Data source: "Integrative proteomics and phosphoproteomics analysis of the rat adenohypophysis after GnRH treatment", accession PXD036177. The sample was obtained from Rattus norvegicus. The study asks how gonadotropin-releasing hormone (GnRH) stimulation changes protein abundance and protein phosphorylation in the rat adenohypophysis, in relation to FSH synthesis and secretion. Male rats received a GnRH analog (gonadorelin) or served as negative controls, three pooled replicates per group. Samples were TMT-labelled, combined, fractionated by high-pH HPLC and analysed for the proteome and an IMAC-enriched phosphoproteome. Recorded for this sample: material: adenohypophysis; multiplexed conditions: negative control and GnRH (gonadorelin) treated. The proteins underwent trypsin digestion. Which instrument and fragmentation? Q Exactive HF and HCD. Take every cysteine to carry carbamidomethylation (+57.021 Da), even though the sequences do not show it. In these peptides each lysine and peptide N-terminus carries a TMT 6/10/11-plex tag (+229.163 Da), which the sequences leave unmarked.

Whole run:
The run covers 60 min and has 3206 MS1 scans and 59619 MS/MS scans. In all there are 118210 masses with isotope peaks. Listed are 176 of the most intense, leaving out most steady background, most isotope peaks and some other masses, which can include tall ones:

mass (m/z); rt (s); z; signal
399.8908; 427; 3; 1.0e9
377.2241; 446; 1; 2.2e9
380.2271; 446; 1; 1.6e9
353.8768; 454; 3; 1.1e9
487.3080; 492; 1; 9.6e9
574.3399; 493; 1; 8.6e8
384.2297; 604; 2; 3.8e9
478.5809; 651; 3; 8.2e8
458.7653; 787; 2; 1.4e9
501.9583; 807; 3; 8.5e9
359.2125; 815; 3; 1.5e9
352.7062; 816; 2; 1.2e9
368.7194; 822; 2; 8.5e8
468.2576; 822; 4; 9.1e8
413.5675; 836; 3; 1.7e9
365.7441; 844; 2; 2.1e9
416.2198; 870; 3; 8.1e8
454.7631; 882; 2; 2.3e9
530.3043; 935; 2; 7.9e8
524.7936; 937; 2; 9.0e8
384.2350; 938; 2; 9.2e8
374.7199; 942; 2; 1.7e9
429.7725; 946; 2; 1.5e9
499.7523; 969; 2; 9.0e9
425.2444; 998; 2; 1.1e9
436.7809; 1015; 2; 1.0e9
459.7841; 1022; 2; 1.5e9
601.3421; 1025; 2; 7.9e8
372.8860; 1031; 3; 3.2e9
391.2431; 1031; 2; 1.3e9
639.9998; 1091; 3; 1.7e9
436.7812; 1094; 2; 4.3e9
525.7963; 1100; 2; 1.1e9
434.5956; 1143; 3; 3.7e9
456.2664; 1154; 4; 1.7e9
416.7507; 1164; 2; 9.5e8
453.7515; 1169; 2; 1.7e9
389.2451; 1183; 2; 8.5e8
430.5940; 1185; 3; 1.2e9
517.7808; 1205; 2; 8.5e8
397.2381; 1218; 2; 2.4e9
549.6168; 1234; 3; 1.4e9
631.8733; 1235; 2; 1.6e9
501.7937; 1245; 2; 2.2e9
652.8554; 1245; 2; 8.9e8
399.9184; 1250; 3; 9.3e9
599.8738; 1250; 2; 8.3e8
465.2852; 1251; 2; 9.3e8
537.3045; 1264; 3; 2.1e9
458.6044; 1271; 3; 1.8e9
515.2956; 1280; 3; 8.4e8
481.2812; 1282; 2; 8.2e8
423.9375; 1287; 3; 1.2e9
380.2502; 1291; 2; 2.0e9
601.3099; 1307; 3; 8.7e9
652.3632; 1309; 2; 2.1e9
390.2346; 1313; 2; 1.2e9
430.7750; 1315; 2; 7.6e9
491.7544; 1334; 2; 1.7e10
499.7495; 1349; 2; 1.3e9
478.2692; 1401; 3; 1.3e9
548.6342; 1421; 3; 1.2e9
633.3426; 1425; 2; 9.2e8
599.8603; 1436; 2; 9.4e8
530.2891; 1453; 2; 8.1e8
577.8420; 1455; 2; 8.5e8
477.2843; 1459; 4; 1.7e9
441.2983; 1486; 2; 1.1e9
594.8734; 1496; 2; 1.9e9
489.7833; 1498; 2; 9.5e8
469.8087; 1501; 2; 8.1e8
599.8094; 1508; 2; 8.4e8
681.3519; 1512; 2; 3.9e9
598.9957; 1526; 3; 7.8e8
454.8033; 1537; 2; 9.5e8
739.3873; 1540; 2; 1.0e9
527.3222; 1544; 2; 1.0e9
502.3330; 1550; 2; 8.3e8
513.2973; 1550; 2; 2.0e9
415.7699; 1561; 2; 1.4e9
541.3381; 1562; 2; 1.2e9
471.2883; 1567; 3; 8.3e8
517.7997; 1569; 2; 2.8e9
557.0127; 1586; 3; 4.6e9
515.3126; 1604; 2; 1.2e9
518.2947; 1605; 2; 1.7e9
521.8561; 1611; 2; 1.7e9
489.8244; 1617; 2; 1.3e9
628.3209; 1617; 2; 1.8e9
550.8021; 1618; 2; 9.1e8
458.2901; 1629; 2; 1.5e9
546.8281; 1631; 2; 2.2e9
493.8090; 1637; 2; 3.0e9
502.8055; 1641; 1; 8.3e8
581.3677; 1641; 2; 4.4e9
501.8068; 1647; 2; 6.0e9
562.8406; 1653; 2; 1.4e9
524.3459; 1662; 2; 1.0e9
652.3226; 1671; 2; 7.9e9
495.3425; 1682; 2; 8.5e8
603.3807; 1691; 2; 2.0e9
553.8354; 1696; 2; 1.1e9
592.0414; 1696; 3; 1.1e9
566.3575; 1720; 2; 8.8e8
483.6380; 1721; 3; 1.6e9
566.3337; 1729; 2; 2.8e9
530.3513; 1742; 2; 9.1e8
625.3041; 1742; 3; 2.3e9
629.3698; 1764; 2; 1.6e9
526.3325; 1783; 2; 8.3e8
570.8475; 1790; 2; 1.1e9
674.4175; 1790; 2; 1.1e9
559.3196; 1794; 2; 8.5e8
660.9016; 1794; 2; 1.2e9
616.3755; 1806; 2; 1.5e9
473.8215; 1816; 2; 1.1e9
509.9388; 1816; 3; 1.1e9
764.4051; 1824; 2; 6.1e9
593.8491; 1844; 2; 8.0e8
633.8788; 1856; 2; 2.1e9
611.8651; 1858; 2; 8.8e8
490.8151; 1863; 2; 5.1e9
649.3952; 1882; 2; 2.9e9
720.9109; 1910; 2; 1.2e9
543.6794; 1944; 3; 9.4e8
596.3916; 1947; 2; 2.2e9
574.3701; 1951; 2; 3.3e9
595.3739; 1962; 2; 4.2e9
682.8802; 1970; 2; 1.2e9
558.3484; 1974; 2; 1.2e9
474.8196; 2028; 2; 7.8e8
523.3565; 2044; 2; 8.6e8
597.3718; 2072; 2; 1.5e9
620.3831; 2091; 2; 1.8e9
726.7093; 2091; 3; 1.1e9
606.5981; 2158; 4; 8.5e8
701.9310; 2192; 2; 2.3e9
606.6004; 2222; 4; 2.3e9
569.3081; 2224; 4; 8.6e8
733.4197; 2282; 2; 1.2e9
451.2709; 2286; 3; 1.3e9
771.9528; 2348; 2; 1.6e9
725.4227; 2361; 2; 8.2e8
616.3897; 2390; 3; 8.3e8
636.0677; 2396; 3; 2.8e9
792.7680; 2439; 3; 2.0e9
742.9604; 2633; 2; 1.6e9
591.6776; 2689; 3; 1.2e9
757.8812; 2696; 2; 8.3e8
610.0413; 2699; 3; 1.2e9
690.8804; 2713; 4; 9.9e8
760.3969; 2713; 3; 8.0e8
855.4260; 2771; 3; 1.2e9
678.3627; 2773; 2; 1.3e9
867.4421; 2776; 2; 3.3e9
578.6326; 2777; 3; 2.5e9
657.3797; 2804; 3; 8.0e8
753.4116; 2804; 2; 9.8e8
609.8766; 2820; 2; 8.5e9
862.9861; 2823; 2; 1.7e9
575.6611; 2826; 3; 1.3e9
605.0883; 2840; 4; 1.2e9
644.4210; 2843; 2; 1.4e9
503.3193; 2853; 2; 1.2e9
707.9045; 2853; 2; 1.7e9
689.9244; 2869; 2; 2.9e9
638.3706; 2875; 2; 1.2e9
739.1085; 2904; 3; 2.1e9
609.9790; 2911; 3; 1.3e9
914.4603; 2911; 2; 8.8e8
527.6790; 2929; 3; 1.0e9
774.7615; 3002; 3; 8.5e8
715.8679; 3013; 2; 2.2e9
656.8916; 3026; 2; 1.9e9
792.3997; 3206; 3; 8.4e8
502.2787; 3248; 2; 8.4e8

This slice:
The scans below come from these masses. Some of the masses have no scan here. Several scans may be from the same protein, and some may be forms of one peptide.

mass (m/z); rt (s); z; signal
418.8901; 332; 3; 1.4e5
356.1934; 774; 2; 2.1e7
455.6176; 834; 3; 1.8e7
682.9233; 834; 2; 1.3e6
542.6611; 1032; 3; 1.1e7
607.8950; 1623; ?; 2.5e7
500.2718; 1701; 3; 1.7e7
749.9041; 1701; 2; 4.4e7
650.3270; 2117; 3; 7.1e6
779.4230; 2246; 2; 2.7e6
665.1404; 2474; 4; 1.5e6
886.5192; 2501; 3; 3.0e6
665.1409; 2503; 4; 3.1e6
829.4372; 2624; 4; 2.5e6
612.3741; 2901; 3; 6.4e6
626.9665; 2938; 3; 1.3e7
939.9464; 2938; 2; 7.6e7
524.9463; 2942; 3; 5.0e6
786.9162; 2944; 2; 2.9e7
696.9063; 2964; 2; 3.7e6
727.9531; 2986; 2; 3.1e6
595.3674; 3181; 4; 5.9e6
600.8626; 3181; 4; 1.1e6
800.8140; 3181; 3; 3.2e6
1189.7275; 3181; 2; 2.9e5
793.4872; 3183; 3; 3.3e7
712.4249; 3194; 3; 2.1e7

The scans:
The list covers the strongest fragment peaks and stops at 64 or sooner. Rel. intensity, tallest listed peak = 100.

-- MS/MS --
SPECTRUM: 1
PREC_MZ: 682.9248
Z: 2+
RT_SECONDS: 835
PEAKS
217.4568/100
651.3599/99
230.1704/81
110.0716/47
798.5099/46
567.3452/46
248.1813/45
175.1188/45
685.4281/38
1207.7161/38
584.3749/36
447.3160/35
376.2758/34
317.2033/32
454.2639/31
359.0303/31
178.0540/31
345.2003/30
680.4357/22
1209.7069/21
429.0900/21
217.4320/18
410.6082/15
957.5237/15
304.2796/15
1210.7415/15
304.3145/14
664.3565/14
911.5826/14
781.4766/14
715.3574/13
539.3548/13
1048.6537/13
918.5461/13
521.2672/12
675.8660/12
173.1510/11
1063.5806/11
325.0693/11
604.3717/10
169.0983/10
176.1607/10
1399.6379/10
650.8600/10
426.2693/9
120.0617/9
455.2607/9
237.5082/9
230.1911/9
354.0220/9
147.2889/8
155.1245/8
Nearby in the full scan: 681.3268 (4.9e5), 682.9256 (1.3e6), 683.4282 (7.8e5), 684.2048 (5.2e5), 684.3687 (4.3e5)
Sequence: SHILTHAK
Match confidence: 99%
Also possible: none
Protein: Transcription factor YY2 (Yy1, Q8CHJ4)
Ions assigned: 110.0716 imm H, 230.1704 intact tag, 317.2033 b1, 376.2758 y1, 426.2693 a2, 447.3160 y2, 454.2639 b2, 539.3548 a3, 567.3452 b3, 584.3749 y3, 680.4357 b4, 685.4281 y4, 781.4766 b5, 798.5099 y5, 911.5826 y6, 918.5461 b6, 1048.6537 y7

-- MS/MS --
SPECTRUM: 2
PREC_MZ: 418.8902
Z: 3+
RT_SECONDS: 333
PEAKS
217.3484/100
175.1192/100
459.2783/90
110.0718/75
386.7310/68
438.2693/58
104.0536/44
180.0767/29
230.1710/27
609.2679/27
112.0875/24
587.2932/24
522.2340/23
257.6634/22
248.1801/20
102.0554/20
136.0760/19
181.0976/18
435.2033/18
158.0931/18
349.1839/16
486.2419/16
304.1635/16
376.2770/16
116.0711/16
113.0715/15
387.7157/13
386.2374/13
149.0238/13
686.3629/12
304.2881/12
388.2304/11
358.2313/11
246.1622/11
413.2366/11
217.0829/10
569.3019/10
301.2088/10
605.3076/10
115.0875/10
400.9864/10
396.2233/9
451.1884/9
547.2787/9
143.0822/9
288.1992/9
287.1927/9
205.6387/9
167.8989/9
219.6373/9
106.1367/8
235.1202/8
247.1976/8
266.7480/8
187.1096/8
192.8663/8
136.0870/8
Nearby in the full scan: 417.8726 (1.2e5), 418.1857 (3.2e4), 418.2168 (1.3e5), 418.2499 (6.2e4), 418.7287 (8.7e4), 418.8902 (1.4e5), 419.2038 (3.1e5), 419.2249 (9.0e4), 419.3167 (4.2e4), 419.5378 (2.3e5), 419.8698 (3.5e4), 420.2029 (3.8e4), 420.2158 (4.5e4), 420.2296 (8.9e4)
Sequence: AHMVTHSSR
Match confidence: 99%
Also possible: none
Protein: Transcription factor E4F1 (E4f1, F1MAM9)
Ions assigned: 104.0536 imm M, 110.0718 imm H, 112.0875 imm R-NH3, 158.0931 y1-NH3, 175.1192 y1, 219.6373 b2^2, 230.1710 intact tag, 301.2088 b1, 349.1839 y3, 438.2693 b2, 486.2419 y4, 569.3019 b3, 587.2932 y5, 686.3629 y6

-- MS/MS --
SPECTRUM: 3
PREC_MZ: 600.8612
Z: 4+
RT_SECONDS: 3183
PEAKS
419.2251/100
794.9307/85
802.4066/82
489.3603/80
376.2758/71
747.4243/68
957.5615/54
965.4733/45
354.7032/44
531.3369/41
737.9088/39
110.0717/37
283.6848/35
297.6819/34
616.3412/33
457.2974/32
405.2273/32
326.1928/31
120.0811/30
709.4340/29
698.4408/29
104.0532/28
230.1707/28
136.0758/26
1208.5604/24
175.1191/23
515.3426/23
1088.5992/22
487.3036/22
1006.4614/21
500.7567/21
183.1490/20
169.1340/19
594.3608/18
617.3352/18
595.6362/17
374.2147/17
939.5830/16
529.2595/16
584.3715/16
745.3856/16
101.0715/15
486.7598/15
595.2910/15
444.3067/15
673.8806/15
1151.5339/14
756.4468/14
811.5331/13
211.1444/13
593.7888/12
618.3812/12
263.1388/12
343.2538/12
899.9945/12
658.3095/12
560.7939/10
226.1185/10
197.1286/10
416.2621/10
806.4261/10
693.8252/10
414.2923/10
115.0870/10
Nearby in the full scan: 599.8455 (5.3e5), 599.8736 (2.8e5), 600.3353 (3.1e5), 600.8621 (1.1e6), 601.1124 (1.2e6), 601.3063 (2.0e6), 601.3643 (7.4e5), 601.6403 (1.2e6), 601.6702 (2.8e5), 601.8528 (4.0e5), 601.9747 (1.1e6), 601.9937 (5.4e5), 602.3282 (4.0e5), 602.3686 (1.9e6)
Sequence: TISPQNIDILQNPLLIK, carrying a sodium ion in place of a proton (+21.982 Da) at an undetermined site
Match confidence: 40%
Also possible: anything else (60%)
Protein: Alpha-N-acetylgalactosaminidase (Naga, Q66H12), if the peptide is right
Ions assigned: 101.0715 imm Q, 230.1707 intact tag, 376.2758 y1, 444.3067 b2, 489.3603 y2, 531.3369 b3, 709.4340 y10^2, 756.4468 b5

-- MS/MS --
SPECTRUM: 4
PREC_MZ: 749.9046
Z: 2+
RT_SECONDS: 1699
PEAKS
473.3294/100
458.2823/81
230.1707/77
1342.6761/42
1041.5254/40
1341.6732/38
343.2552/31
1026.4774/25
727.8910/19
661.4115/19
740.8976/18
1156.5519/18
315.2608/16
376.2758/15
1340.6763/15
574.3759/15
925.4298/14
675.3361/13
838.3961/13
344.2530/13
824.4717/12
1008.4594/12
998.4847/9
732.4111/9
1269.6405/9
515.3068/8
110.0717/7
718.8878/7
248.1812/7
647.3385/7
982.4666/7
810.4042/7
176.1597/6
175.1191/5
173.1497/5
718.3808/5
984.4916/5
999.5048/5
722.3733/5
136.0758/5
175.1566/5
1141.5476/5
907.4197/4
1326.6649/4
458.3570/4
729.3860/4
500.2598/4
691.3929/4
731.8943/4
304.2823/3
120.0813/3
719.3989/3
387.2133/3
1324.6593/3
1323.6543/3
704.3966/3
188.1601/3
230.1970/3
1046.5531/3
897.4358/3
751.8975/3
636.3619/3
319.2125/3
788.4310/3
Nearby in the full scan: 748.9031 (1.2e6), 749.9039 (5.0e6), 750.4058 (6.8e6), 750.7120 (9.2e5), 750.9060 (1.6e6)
Sequence: LDGCYSTPK
Match confidence: 99%
Also possible: none
Protein: Alpha-N-acetylgalactosaminidase (Naga, Q66H12)
Ions assigned: 136.0758 imm Y, 230.1707 intact tag, 315.2608 a1, 343.2552 b1, 376.2758 y1, 458.2823 b2, 473.3294 y2, 515.3068 b3, 574.3759 y3, 647.3385 a4, 661.4115 y4, 675.3361 b4, 740.8976 precursor-H2O^2, 810.4042 a5, 824.4717 y5, 838.3961 b5, 897.4358 a6, 907.4197 b6-H2O, 925.4298 b6, 998.4847 a7, 1008.4594 b7-H2O, 1026.4774 b7, 1041.5254 y7, 1156.5519 y8

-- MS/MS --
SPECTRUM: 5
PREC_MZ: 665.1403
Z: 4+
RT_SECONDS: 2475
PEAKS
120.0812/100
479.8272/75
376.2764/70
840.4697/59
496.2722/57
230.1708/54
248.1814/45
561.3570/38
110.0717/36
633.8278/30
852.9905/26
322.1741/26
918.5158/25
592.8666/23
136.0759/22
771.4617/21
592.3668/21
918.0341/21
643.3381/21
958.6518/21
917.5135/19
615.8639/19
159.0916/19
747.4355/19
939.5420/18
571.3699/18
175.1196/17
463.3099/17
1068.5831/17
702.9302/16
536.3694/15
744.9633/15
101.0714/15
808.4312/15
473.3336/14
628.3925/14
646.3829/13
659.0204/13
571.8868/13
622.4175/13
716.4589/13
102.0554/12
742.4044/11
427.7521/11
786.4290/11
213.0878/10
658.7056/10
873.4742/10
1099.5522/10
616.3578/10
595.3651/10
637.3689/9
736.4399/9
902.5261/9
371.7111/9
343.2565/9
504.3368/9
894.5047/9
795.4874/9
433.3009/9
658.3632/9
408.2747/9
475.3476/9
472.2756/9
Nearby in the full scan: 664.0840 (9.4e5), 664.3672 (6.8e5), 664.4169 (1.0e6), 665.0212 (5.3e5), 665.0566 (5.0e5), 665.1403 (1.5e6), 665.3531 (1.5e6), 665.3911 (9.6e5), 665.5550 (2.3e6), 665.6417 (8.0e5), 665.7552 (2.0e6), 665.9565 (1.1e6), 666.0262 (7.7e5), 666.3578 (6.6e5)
Sequence: LLN(+0.98)GPDVETGTSTAIPQKK
Match confidence: 98%
Also possible: none
Protein: Putative divalent cation/proton antiporter TMEM165 (Tmem165, Q4V899)
Ions assigned: 101.0714 imm Q, 102.0554 imm E, 230.1708 intact tag, 343.2565 b1, 376.2764 y1, 479.8272 y4^2, 536.3694 y5^2, 571.3699 b3, 571.8868 y6^2, 622.4175 y7^2, 628.3925 b4, 716.4589 y9^2, 736.4399 y10-NH3^2, 744.9633 y10^2, 795.4874 y11^2, 840.4697 b6, 939.5420 b7, 958.6518 y4, 1068.5831 b8

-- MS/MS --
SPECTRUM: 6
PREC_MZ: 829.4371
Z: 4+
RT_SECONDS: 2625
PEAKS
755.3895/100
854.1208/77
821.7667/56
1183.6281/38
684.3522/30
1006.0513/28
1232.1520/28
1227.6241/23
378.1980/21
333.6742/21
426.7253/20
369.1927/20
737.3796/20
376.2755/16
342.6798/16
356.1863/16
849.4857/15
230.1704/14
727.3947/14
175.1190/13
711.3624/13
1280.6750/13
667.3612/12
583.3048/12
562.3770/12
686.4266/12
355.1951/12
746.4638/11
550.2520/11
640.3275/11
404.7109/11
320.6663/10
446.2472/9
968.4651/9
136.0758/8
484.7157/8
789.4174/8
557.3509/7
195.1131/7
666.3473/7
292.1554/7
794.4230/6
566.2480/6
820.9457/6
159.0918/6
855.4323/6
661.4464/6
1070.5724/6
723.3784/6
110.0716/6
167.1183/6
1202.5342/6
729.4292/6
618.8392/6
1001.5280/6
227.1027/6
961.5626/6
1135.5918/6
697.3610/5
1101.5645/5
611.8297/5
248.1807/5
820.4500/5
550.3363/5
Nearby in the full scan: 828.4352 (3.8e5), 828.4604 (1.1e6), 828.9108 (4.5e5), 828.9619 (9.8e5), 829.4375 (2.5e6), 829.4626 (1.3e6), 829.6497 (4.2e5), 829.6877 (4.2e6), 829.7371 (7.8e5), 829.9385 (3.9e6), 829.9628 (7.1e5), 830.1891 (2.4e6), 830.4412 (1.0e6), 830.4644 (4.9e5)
Sequence: SEHTAPPPEEPTDKIPEAEDLLGVER
Match confidence: 99%
Also possible: none
Protein: Zinc finger protein 512B (Zfp512b, A0A8I6AJD9)
Ions assigned: 110.0716 imm H, 167.1183 PP-CO internal, 175.1190 y1, 195.1131 PP internal, 227.1027 PE internal, 230.1704 intact tag, 292.1554 b3^2, 333.6742 b4-H2O^2, 342.6798 b4^2, 369.1927 b5-H2O^2, 378.1980 b5^2, 426.7253 b6^2, 446.2472 b2, 550.2520 PPPEE internal, 583.3048 b3, 666.3473 b4-H2O, 684.3522 b4, 686.4266 y6, 727.3947 a5, 737.3796 b5-H2O, 755.3895 b5, 789.4174 y19^3, 821.7667 y20^3, 849.4857 y13^2, 854.1208 y21^3, 1001.5280 y9, 1006.0513 y16^2, 1070.5724 y17^2, 1183.6281 y19^2, 1227.6241 y11, 1232.1520 y20^2, 1280.6750 y21^2
Apparently also in the isolation window: VLDYIQPPAQER, charge 2, m/z 829.46; its peaks: 557.3509 b3, 697.3610 y6, 961.5626 b6, 1101.5645 y9

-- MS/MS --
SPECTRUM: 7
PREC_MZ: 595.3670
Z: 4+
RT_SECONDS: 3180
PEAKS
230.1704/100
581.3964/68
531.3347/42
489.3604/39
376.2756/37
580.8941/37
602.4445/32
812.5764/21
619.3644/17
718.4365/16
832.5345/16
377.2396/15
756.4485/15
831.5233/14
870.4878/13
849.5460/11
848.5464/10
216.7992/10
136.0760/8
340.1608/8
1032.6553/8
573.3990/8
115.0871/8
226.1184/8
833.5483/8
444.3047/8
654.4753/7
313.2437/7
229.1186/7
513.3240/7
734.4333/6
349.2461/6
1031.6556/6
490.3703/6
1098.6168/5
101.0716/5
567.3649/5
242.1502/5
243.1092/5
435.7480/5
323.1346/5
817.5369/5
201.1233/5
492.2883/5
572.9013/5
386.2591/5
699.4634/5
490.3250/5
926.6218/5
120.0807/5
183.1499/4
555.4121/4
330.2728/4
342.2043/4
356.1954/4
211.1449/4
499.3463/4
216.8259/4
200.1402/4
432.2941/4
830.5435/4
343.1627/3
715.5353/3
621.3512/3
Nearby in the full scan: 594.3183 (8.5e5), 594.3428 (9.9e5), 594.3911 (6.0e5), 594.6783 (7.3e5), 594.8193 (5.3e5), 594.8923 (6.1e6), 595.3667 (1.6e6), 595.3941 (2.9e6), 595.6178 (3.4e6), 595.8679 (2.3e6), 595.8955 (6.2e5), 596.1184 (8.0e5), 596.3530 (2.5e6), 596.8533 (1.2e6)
Sequence: TISPQNIDILQNPLLIK
Match confidence: 99%
Also possible: none
Protein: Alpha-N-acetylgalactosaminidase (Naga, Q66H12)
Ions assigned: 101.0716 imm Q, 230.1704 intact tag, 340.1608 PQN internal, 342.2043 IDI internal, 343.1627 NID internal, 356.1954 QNI internal, 376.2756 y1, 444.3047 b2, 489.3604 y2, 513.3240 b3-H2O, 531.3347 b3, 602.4445 y3, 715.5353 y4, 756.4485 b5, 812.5764 y5, 870.4878 b6, 926.6218 y6, 1098.6168 b8

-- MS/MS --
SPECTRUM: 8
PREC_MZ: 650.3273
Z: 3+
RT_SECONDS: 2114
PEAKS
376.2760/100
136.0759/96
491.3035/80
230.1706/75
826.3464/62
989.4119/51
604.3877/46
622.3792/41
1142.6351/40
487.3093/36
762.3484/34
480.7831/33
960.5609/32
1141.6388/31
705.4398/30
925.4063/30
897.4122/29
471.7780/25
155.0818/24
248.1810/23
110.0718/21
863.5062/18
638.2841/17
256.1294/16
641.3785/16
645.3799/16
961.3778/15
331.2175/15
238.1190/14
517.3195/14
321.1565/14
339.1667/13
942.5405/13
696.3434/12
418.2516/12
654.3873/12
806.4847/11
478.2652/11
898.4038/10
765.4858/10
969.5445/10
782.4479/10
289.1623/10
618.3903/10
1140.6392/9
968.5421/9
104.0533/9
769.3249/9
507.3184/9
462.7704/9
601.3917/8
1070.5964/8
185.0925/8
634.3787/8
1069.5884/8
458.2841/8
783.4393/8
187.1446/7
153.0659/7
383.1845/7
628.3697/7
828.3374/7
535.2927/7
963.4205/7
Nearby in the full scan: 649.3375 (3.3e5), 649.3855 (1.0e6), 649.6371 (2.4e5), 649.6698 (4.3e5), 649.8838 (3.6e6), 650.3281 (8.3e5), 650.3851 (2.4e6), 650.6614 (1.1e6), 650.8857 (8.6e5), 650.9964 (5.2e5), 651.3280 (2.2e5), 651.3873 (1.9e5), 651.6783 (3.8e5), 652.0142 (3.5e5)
Sequence: M(+15.99)TCMGYPGTTLDK
Match confidence: 98%
Also possible: none
Protein: Alpha-N-acetylgalactosaminidase (Naga, Q66H12)
Ions assigned: 104.0533 imm M, 136.0759 imm Y, 155.0818 PG internal, 230.1706 intact tag, 238.1190 PGT-H2O internal, 256.1294 PGT internal, 376.2760 y1, 471.7780 y7-H2O^2, 480.7831 y7^2, 491.3035 y2, 604.3877 y3, 638.2841 b3, 705.4398 y4, 762.3484 b5-CH4SO, 769.3249 b4, 806.4847 y5, 826.3464 b5, 863.5062 y6, 942.5405 y7-H2O, 960.5609 y7, 989.4119 b6

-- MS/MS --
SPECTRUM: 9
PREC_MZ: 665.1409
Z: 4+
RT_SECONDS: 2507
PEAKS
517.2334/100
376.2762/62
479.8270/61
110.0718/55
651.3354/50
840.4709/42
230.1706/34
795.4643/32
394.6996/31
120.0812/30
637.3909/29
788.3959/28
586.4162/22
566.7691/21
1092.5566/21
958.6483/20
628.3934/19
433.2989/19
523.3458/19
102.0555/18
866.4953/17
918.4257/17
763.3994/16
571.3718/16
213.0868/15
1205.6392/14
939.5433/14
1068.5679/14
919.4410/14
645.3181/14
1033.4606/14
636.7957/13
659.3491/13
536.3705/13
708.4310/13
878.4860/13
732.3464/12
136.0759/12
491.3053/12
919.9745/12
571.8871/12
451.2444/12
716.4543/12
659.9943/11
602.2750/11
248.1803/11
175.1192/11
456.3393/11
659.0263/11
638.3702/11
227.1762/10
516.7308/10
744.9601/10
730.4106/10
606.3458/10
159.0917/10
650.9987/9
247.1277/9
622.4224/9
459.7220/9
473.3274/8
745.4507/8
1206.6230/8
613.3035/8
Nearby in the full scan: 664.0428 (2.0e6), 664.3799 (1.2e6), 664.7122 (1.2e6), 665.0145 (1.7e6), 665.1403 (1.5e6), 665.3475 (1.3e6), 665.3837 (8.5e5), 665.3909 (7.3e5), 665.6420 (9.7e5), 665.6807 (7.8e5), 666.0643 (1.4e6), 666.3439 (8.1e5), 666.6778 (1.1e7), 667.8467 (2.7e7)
Same precursor as scan 5. The peaks in common include that scan's y1, y4, y4^2, y5^2, y6^2, y7^2, y9^2 and y10^2.
Sequence: LLN(+0.98)GPDVETGTSTAIPQKK
Match confidence: 99%
Also possible: none
Protein: Putative divalent cation/proton antiporter TMEM165 (Tmem165, Q4V899)
Ions assigned: 102.0555 imm E, 230.1706 intact tag, 376.2762 y1, 456.3393 b2, 479.8270 y4^2, 536.3705 y5^2, 571.3718 b3, 571.8871 y6^2, 622.4224 y7^2, 628.3934 b4, 716.4543 y9^2, 744.9601 y10^2, 840.4709 b6, 939.5433 b7, 958.6483 y4, 1068.5679 b8

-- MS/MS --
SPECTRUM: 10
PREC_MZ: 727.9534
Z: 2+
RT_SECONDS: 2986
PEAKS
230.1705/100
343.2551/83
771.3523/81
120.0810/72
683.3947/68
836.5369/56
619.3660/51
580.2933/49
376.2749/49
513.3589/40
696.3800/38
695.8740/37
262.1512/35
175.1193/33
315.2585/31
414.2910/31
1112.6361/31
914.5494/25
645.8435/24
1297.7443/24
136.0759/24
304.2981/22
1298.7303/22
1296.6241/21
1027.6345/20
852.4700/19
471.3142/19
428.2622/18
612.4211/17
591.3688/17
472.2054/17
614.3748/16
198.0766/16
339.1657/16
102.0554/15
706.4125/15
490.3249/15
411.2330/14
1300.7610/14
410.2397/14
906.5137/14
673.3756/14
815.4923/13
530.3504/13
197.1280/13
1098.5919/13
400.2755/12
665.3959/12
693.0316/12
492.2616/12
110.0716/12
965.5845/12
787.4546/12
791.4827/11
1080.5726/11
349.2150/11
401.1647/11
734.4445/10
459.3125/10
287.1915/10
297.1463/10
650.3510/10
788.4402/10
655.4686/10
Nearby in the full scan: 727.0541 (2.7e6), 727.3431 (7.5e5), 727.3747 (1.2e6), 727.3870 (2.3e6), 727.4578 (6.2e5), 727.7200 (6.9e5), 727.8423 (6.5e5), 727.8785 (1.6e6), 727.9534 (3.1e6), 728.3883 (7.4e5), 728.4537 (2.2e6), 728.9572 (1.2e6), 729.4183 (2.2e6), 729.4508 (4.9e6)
Sequence: LFEPVVIPVGR
Match confidence: 99%
Also possible: none
Protein: Neutrophil cytosol factor 2 (Ncf2, R4I3Z7)
Ions assigned: 102.0554 imm E, 120.0810 imm F, 175.1193 y1, 230.1705 intact tag, 315.2585 a1, 343.2551 b1, 411.2330 y4-NH3, 428.2622 y4, 490.3249 b2, 591.3688 a3, 619.3660 b3, 815.4923 b5, 836.5369 y8, 914.5494 b6, 965.5845 y9, 1027.6345 b7, 1112.6361 y10

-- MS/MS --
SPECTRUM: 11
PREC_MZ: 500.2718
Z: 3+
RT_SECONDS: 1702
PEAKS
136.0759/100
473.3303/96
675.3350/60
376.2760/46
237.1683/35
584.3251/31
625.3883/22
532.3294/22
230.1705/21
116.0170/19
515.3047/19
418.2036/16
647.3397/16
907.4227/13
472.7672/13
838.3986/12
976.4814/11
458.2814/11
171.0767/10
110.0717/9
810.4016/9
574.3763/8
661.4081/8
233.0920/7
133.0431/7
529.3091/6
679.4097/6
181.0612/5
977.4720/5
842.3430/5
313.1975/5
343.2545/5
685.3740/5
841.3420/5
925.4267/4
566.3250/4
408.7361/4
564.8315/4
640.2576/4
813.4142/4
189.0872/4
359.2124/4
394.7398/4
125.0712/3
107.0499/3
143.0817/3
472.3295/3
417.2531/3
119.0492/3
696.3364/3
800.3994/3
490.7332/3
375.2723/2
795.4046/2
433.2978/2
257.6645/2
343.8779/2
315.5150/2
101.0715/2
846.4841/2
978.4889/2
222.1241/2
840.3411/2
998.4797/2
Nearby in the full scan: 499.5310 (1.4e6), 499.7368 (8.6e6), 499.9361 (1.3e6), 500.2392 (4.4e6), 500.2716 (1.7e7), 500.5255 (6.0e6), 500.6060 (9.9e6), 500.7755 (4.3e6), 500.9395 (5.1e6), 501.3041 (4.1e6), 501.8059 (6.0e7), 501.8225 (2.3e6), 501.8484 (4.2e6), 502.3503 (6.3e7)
Same neutral mass as scan 4, in a different charge state and at about the same time. The peaks in common include that scan's b3, b4, b5, b6, y1, y2, y3 and y4.
Sequence: LDGCYSTPK
Match confidence: 99%
Also possible: none
Protein: Alpha-N-acetylgalactosaminidase (Naga, Q66H12)
Ions assigned: 133.0431 imm C(cam), 136.0759 imm Y, 171.0767 ST-H2O internal, 189.0872 ST internal, 230.1705 intact tag, 237.1683 y2^2, 343.2545 b1, 376.2760 y1, 458.2814 b2, 473.3303 y2, 515.3047 b3, 574.3763 y3, 647.3397 a4, 661.4081 y4, 675.3350 b4, 810.4016 a5, 838.3986 b5, 907.4227 b6-H2O, 925.4267 b6

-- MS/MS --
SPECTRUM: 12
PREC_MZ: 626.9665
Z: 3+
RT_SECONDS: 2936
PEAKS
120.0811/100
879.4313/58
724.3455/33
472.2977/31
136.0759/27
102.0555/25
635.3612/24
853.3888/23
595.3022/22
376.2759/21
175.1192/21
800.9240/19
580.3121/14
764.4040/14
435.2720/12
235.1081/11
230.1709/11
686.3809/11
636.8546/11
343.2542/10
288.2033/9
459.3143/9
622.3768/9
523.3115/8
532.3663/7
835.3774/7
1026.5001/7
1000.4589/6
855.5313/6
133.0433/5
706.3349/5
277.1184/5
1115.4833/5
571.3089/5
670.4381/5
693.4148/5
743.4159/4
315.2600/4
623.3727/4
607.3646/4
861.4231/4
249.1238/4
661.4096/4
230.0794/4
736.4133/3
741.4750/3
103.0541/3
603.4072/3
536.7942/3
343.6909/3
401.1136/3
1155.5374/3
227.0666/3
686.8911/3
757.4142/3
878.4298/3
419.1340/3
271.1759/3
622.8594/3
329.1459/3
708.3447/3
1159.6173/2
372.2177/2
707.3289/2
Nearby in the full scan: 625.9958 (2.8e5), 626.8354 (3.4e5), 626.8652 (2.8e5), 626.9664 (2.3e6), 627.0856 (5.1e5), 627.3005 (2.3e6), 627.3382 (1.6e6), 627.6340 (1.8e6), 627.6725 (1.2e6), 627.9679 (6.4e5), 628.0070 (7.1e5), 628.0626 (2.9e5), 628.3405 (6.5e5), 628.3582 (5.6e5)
Sequence: IEYEDFEECFLR
Match confidence: 99%
Also possible: none
Protein: NADH dehydrogenase [ubiquinone] iron-sulfur protein 5 (rCG_31129, A6IS32)
Ions assigned: 102.0555 imm E, 120.0811 imm F, 133.0433 imm C(cam), 136.0759 imm Y, 175.1192 y1, 230.1709 intact tag, 249.1238 FE-CO internal, 271.1759 y2-NH3, 277.1184 FE internal, 288.2033 y2, 315.2600 a1, 343.2542 b1, 435.2720 y3, 472.2977 b2, 595.3022 y4, 607.3646 a3, 635.3612 b3, 706.3349 y5-H2O, 724.3455 y5, 736.4133 a4, 764.4040 b4, 835.3774 y6-H2O, 853.3888 y6, 861.4231 b5-H2O, 879.4313 b5, 1000.4589 y7, 1026.5001 b6, 1115.4833 y8, 1155.5374 b7

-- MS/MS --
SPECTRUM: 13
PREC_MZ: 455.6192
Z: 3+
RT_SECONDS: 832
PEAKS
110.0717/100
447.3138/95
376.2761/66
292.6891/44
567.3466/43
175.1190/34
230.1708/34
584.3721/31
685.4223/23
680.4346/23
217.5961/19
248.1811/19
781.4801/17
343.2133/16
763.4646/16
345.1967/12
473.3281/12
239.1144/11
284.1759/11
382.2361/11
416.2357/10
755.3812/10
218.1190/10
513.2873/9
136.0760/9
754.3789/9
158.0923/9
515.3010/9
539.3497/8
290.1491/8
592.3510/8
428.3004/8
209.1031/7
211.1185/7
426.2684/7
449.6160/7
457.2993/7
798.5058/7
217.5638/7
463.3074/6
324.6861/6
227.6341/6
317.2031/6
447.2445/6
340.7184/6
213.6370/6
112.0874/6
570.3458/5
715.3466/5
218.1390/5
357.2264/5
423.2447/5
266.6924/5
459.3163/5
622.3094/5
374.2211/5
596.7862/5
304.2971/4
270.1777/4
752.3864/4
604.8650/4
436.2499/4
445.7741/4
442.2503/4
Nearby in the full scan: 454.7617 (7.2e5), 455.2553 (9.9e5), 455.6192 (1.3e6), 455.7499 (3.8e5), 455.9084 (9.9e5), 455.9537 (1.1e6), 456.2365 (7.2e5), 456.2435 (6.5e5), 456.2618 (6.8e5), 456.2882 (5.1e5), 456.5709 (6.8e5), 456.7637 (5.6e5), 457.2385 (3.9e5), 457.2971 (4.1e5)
Same neutral mass as scan 1, at another charge and at about the same time. Shared peaks include that scan's b3, b4, b5, y1, y2, y3, y4 and y5.
Sequence: SHILTHAK
Match confidence: 99%
Also possible: none
Protein: Transcription factor YY2 (Yy1, Q8CHJ4)
Ions assigned: 110.0717 imm H, 209.1031 HA internal, 211.1185 TH-CO internal, 227.6341 b2^2, 230.1708 intact tag, 239.1144 TH internal, 284.1759 b3^2, 292.6891 y3^2, 317.2031 b1, 340.7184 b4^2, 343.2133 y4^2, 376.2761 y1, 382.2361 b5-H2O^2, 426.2684 a2, 436.2499 b2-H2O, 447.3138 y2, 449.6160 precursor-H2O^3, 539.3497 a3, 567.3466 b3, 584.3721 y3, 680.4346 b4, 685.4223 y4, 763.4646 b5-H2O, 781.4801 b5, 798.5058 y5

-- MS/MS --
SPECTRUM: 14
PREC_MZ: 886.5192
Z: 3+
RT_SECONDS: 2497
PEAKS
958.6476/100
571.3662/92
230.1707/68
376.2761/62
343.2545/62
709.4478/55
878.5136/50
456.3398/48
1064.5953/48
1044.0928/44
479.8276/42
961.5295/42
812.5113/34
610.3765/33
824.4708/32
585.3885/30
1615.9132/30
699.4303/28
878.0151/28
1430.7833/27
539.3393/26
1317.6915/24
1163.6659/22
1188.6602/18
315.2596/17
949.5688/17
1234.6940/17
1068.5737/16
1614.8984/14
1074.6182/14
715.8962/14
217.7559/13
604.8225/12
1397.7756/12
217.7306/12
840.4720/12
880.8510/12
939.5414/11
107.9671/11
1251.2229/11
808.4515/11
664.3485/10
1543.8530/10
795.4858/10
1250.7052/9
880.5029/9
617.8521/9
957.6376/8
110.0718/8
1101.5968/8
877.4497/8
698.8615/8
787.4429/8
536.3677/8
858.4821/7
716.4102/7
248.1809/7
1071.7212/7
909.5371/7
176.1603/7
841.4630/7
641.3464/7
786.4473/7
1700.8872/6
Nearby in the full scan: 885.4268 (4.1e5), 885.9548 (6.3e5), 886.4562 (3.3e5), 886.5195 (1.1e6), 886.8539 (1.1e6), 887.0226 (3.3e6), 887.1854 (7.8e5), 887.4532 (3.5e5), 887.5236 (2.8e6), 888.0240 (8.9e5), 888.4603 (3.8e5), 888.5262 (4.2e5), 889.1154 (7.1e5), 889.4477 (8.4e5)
Same neutral mass as scan 9, in a different charge state and at about the same time. Shared peaks include scan 9's b3, b6, b7, b8, y1, y4, y4^2 and y5^2.
Sequence: LLN(+0.98)GPDVETGTSTAIPQKK
Match confidence: 99%
Also possible: none
Protein: Putative divalent cation/proton antiporter TMEM165 (Tmem165, Q4V899)
Ions assigned: 230.1707 intact tag, 315.2596 a1, 343.2545 b1, 376.2761 y1, 456.3398 b2, 479.8276 y4^2, 536.3677 y5^2, 571.3662 b3, 610.3765 b4-H2O, 795.4858 y11^2, 840.4720 b6, 880.5029 precursor-H2O^3, 880.8510 precursor-NH3^3, 909.5371 y13^2, 939.5414 b7, 958.6476 y4, 1044.0928 y16^2, 1068.5737 b8, 1071.7212 y5, 1101.5968 y17^2

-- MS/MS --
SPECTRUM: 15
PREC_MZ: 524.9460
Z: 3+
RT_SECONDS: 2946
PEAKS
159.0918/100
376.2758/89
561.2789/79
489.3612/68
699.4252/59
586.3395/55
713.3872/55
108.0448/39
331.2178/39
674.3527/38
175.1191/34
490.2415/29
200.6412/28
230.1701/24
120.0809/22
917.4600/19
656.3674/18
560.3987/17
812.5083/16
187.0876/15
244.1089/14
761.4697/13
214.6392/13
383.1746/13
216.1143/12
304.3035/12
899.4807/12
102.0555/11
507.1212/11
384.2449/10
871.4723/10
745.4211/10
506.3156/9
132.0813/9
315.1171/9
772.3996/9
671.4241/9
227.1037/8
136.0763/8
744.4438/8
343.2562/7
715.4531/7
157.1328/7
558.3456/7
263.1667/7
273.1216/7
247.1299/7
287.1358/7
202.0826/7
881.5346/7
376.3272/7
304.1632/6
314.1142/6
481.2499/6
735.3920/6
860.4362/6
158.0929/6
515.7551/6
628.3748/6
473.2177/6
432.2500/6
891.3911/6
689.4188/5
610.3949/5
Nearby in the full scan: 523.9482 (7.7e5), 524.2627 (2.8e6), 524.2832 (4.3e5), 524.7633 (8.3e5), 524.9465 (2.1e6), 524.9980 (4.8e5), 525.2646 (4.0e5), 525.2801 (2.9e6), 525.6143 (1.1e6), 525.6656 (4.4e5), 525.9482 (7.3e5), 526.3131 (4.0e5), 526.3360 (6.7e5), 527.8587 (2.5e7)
Sequence: TPPMGWLAWER
Match confidence: 99%
Also possible: none
Protein: Alpha-N-acetylgalactosaminidase (Naga, Q66H12)
Ions assigned: 102.0555 imm E, 158.0929 y1-NH3, 159.0918 imm W, 175.1191 y1, 230.1701 intact tag, 287.1358 y2-NH3, 304.1632 y2, 331.2178 b1, 383.1746 PPMG internal, 473.2177 y3-NH3, 490.2415 y3, 515.7551 y8-H2O^2, 561.2789 y4, 656.3674 b4, 674.3527 y5, 713.3872 b5, 860.4362 y6, 871.4723 a6, 899.4807 b6, 917.4600 y7

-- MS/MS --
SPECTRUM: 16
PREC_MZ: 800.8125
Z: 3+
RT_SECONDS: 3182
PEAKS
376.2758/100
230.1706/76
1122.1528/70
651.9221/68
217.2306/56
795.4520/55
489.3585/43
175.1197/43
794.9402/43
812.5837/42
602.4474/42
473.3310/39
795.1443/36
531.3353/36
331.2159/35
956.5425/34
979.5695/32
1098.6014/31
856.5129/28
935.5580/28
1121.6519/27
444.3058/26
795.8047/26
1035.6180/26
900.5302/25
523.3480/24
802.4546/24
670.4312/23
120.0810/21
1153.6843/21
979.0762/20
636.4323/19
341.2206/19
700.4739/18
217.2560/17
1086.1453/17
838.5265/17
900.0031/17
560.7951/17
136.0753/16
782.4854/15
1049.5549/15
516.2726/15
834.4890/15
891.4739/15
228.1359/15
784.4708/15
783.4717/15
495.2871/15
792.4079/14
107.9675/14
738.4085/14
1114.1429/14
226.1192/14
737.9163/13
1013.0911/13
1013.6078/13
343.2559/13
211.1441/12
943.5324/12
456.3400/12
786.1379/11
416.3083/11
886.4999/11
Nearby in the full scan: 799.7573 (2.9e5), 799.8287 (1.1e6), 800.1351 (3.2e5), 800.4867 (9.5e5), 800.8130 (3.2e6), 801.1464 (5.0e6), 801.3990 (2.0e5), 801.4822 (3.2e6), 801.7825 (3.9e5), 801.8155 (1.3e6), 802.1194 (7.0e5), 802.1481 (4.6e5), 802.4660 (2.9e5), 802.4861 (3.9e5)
Sequence: no confident match

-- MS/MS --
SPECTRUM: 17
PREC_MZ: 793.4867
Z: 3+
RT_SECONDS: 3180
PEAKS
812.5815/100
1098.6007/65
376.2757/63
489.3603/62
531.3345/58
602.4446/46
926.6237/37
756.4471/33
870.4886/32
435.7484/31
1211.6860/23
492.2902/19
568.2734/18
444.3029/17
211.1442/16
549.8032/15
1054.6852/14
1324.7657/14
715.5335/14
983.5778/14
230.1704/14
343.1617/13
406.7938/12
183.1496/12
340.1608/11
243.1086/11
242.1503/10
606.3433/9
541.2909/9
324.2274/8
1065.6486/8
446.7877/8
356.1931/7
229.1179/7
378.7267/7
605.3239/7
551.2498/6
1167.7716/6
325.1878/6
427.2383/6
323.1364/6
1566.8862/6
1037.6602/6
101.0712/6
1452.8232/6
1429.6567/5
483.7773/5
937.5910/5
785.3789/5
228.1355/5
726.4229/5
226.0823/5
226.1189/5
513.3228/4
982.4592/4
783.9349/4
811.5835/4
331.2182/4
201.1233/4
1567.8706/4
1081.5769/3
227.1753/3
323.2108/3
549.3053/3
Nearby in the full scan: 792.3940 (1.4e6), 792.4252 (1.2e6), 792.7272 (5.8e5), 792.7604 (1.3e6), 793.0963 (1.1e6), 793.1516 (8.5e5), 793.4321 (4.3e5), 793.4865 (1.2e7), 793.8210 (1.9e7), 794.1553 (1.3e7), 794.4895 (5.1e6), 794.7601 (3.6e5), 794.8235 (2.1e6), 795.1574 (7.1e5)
Same neutral mass as scan 7, in a different charge state and at about the same time. Recurring here: scan 7's b6, b8, y1, y2, y3, y4, y5 and y6.
Sequence: TISPQNIDILQNPLLIK
Match confidence: 99%
Also possible: none
Protein: Alpha-N-acetylgalactosaminidase (Naga, Q66H12)
Ions assigned: 101.0712 imm Q, 183.1496 PL-CO internal, 201.1233 IS internal, 211.1442 PL internal, 226.1189 PQ internal, 227.1753 IL internal, 228.1355 NI internal, 229.1179 ID internal, 230.1704 intact tag, 242.1503 LQ internal, 243.1086 QN internal, 324.2274 PLL internal, 325.1878 NPL internal, 331.2182 b1, 340.1608 PQN internal, 343.1617 NID internal, 356.1931 QNI internal, 376.2757 y1, 406.7938 y5^2, 444.3029 b2, 489.3603 y2, 513.3228 b3-H2O, 531.3345 b3, 568.2734 PQNID internal, 602.4446 y3, 715.5335 y4, 756.4471 b5, 812.5815 y5, 870.4886 b6, 926.6237 y6, 983.5778 b7, 1037.6602 y7-NH3, 1054.6852 y7, 1081.5769 b8-NH3, 1098.6007 b8, 1167.7716 y8, 1211.6860 b9, 1324.7657 b10, 1452.8232 b11

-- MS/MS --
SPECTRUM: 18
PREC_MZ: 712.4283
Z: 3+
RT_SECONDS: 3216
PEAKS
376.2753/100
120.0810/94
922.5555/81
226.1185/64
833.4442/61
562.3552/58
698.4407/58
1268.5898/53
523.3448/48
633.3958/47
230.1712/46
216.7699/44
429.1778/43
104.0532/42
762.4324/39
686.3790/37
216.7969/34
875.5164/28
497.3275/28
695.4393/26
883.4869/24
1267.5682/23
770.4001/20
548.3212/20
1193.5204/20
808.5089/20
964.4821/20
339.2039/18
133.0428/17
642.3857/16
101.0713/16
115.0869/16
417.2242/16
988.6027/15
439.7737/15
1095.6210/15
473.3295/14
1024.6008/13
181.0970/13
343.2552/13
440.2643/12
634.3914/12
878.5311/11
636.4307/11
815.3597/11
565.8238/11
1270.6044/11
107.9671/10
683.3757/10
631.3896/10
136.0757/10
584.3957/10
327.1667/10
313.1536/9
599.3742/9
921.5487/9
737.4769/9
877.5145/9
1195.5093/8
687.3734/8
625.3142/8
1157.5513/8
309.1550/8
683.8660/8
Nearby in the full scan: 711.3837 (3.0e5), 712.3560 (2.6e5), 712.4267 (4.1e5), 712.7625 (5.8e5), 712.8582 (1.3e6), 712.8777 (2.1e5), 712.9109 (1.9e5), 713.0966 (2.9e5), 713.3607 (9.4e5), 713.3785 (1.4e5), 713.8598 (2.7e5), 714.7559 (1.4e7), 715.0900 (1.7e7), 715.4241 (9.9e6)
Sequence: PGLPTLNPQLLEAWK
Match confidence: 99%
Also possible: none
Protein: Zinc finger protein 512B (Zfp512b, A0A8I6AJD9)
Ions assigned: 101.0713 imm Q, 230.1712 intact tag, 339.2039 PQL internal, 376.2753 y1, 497.3275 b3, 562.3552 y2, 633.3958 y3, 762.4324 y4, 808.5089 b6, 875.5164 y5, 922.5555 b7, 988.6027 y6

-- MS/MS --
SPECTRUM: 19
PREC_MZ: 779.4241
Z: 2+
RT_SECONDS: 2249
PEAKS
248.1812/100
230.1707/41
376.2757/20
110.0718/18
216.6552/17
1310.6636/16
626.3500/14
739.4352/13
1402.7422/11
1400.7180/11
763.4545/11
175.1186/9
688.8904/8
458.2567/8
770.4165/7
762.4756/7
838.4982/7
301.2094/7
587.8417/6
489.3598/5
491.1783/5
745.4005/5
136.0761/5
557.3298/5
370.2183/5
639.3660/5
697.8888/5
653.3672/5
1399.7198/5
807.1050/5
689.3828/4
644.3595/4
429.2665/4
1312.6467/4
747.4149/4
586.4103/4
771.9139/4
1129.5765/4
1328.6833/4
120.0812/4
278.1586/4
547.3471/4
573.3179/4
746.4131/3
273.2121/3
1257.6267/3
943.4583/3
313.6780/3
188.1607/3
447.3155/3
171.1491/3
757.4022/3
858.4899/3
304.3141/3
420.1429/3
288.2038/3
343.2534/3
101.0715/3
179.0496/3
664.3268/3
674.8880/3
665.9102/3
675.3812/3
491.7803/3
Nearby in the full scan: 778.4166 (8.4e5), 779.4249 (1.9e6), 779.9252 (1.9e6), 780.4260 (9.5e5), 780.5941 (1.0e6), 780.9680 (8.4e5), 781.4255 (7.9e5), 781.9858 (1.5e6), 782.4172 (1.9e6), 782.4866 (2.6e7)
Sequence: AGAAGGGGADPGNK
Match confidence: 25%
Also possible: anything else (75%)
Protein: Transcription factor YY2 (Yy1, Q8CHJ4), if the peptide is right
Ions assigned: 230.1707 intact tag, 273.2121 a1, 301.2094 b1, 376.2757 y1, 429.2665 b3, 547.3471 y3, 557.3298 b5, 653.3672 b7-H2O, 770.4165 precursor-H2O^2, 1129.5765 y11, 1257.6267 y13

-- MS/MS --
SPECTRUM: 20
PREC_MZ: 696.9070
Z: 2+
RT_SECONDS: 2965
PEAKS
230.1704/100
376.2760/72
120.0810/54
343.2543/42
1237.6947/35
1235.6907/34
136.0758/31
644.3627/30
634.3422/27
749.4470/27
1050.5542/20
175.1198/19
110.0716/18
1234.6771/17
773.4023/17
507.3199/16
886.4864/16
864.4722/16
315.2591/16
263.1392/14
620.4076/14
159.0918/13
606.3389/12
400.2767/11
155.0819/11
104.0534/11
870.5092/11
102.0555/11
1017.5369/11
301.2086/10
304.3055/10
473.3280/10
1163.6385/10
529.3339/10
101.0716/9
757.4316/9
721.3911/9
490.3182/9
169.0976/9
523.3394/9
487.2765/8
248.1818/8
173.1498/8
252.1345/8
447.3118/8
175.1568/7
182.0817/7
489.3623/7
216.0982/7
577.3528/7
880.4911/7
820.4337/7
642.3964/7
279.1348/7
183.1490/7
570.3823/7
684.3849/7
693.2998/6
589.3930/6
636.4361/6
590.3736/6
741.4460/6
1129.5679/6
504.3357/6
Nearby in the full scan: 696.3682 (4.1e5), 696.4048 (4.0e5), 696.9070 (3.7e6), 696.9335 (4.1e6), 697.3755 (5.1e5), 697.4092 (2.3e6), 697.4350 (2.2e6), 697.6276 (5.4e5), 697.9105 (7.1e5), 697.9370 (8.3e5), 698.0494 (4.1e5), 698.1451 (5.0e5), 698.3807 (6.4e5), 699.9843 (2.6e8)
Sequence: LWDELMK
Match confidence: 90%
Also possible: LWDEIMK (10%)
I/L variants: identical fragment masses.
Protein: Leucine-rich repeat-containing protein 41 (Lrrc41, Q5M9H1)
Ions assigned for the leading candidate: 102.0555 imm E, 104.0534 imm M, 159.0918 imm W, 230.1704 intact tag, 315.2591 a1, 343.2543 b1, 376.2760 y1, 507.3199 y2, 529.3339 b2, 620.4076 y3, 644.3627 b3, 749.4470 y4, 773.4023 b4, 864.4722 y5, 886.4864 b5, 1017.5369 b6, 1050.5542 y6

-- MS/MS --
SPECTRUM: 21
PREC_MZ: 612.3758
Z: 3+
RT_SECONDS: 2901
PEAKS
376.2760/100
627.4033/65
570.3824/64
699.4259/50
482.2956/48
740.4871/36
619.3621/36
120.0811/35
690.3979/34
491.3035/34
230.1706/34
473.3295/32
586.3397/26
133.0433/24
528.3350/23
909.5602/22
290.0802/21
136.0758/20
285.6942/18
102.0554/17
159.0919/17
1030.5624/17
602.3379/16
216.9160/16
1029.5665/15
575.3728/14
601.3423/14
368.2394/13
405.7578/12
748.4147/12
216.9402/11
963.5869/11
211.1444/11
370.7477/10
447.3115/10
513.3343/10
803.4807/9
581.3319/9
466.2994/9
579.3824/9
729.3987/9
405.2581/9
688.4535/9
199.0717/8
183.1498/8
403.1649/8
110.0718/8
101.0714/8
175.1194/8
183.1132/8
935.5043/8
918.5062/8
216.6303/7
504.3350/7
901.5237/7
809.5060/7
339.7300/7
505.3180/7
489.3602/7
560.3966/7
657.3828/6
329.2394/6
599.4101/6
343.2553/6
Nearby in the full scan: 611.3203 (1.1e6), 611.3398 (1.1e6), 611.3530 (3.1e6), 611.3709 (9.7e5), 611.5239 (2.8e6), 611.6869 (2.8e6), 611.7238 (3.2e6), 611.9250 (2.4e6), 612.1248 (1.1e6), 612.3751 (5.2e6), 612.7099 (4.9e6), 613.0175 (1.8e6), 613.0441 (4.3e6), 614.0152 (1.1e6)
Sequence: EVQLPLLQDPPK
Match confidence: 98%
Also possible: none
Protein: Zinc finger protein 512B (Zfp512b, A0A8I6AJD9)
Ions assigned: 101.0714 imm Q, 102.0554 imm E, 230.1706 intact tag, 285.6942 y3^2, 376.2760 y1, 473.3295 y2, 570.3824 y3, 586.3397 b3, 699.4259 b4, 909.5602 b6
Apparently also in the isolation window: VAAGVLCELAQDK, charge 3, m/z 611.35; its peaks: 491.3035 y2, 528.3350 b4, 619.3621 y3, 627.4033 b5, 690.3979 y4, 740.4871 b6, 803.4807 y5, 1029.5665 b8

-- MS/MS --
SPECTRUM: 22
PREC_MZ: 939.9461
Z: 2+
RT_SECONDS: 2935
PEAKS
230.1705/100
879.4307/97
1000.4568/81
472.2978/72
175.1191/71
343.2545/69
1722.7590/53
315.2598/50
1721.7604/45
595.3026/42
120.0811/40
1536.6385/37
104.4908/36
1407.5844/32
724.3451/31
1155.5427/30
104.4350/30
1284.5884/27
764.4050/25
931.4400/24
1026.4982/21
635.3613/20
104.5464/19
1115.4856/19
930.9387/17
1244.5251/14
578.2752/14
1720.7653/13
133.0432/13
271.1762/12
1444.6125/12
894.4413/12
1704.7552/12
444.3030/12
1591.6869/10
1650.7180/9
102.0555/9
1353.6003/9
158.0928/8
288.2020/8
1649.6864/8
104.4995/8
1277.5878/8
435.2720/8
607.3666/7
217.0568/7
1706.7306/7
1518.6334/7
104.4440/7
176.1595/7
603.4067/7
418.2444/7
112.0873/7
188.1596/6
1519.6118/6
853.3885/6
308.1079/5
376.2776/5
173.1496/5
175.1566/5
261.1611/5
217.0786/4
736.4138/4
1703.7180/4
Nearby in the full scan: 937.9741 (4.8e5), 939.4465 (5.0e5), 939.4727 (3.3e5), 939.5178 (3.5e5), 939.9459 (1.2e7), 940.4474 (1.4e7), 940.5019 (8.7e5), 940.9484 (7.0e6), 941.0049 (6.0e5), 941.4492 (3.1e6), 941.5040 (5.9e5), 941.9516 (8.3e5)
Same neutral mass as scan 12, in a different charge state and at about the same time. Recurring here: that scan's y1, y2, y3, y4, y5, y6, y7 and y8.
Sequence: IEYEDFEECFLR
Match confidence: 99%
Also possible: none
Protein: NADH dehydrogenase [ubiquinone] iron-sulfur protein 5 (rCG_31129, A6IS32)
Ions assigned: 102.0555 imm E, 112.0873 imm R-NH3, 120.0811 imm F, 133.0432 imm C(cam), 158.0928 y1-NH3, 175.1191 y1, 230.1705 intact tag, 261.1611 FL internal, 271.1762 y2-NH3, 288.2020 y2, 308.1079 CF internal, 315.2598 a1, 343.2545 b1, 418.2444 y3-NH3, 435.2720 y3, 444.3030 a2, 472.2978 b2, 578.2752 y4-NH3, 595.3026 y4, 607.3666 a3, 635.3613 b3, 724.3451 y5, 736.4138 a4, 764.4050 b4, 853.3885 y6, 879.4307 b5, 930.9387 precursor-H2O^2, 931.4400 precursor-H2O^2+i, 1000.4568 y7, 1026.4982 b6, 1115.4856 y8, 1155.5427 b7, 1244.5251 y9, 1284.5884 b8, 1407.5844 y10, 1444.6125 b9, 1518.6334 y11-H2O, 1519.6118 y11-NH3, 1536.6385 y11, 1591.6869 b10, 1704.7552 b11

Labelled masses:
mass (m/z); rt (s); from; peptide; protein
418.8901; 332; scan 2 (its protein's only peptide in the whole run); AHMVTHSSR; E4f1 (rests on one peptide)
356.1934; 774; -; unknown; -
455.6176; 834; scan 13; SHILTHAK; Yy1
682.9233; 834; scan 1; SHILTHAK; Yy1
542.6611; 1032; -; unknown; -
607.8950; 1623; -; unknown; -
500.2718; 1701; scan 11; LDGCYSTPK; Naga
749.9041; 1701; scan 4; LDGCYSTPK; Naga
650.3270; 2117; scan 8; M(+15.99)TCMGYPGTTLDK; Naga
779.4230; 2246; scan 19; AGAAGGGGADPGNK (only a guess); Yy1, if the peptide is right
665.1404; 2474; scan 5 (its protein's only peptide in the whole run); LLN(+0.98)GPDVETGTSTAIPQKK; Tmem165 (rests on one peptide)
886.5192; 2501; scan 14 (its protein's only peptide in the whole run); LLN(+0.98)GPDVETGTSTAIPQKK; Tmem165 (rests on one peptide)
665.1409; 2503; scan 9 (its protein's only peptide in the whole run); LLN(+0.98)GPDVETGTSTAIPQKK; Tmem165 (rests on one peptide)
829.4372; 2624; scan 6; SEHTAPPPEEPTDKIPEAEDLLGVER; Zfp512b
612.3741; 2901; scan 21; EVQLPLLQDPPK; Zfp512b
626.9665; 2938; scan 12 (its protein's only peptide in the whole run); IEYEDFEECFLR; NADH dehydrogenase [ubiquinone] iron-sulfur protein 5 (A6IS32) (rests on one peptide)
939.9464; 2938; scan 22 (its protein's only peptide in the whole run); IEYEDFEECFLR; NADH dehydrogenase [ubiquinone] iron-sulfur protein 5 (A6IS32) (rests on one peptide)
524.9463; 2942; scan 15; TPPMGWLAWER; Naga
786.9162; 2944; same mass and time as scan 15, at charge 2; TPPMGWLAWER; Naga
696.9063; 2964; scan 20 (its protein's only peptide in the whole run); LWDELMK; Lrrc41 (rests on one peptide)
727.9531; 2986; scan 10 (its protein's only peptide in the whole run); LFEPVVIPVGR; Ncf2 (rests on one peptide)
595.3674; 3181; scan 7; TISPQNIDILQNPLLIK; Naga
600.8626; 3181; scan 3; TISPQNIDILQNPLLIK with a sodium ion in place of a proton (+21.982 Da) (unlocalised) (only a guess); Naga, if the peptide is right
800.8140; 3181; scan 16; unknown; -
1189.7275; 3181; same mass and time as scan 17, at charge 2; TISPQNIDILQNPLLIK; Naga
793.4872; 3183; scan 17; TISPQNIDILQNPLLIK; Naga
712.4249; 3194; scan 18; PGLPTLNPQLLEAWK; Zfp512b

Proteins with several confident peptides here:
- Scans 4, 7, 8, 11, 15 and 17: 4 peptides of Alpha-N-acetylgalactosaminidase (Naga, Q66H12). These scans cover residues 25-35, 125-137, 155-163 and 288-304 of its 415 residues. Scan 3 may belong here too.
- Scans 6, 18 and 21: 3 peptides of Zinc finger protein 512B (Zfp512b, A0A8I6AJD9). These scans cover residues 148-159, 784-809 and 860-874 of its 1025 residues.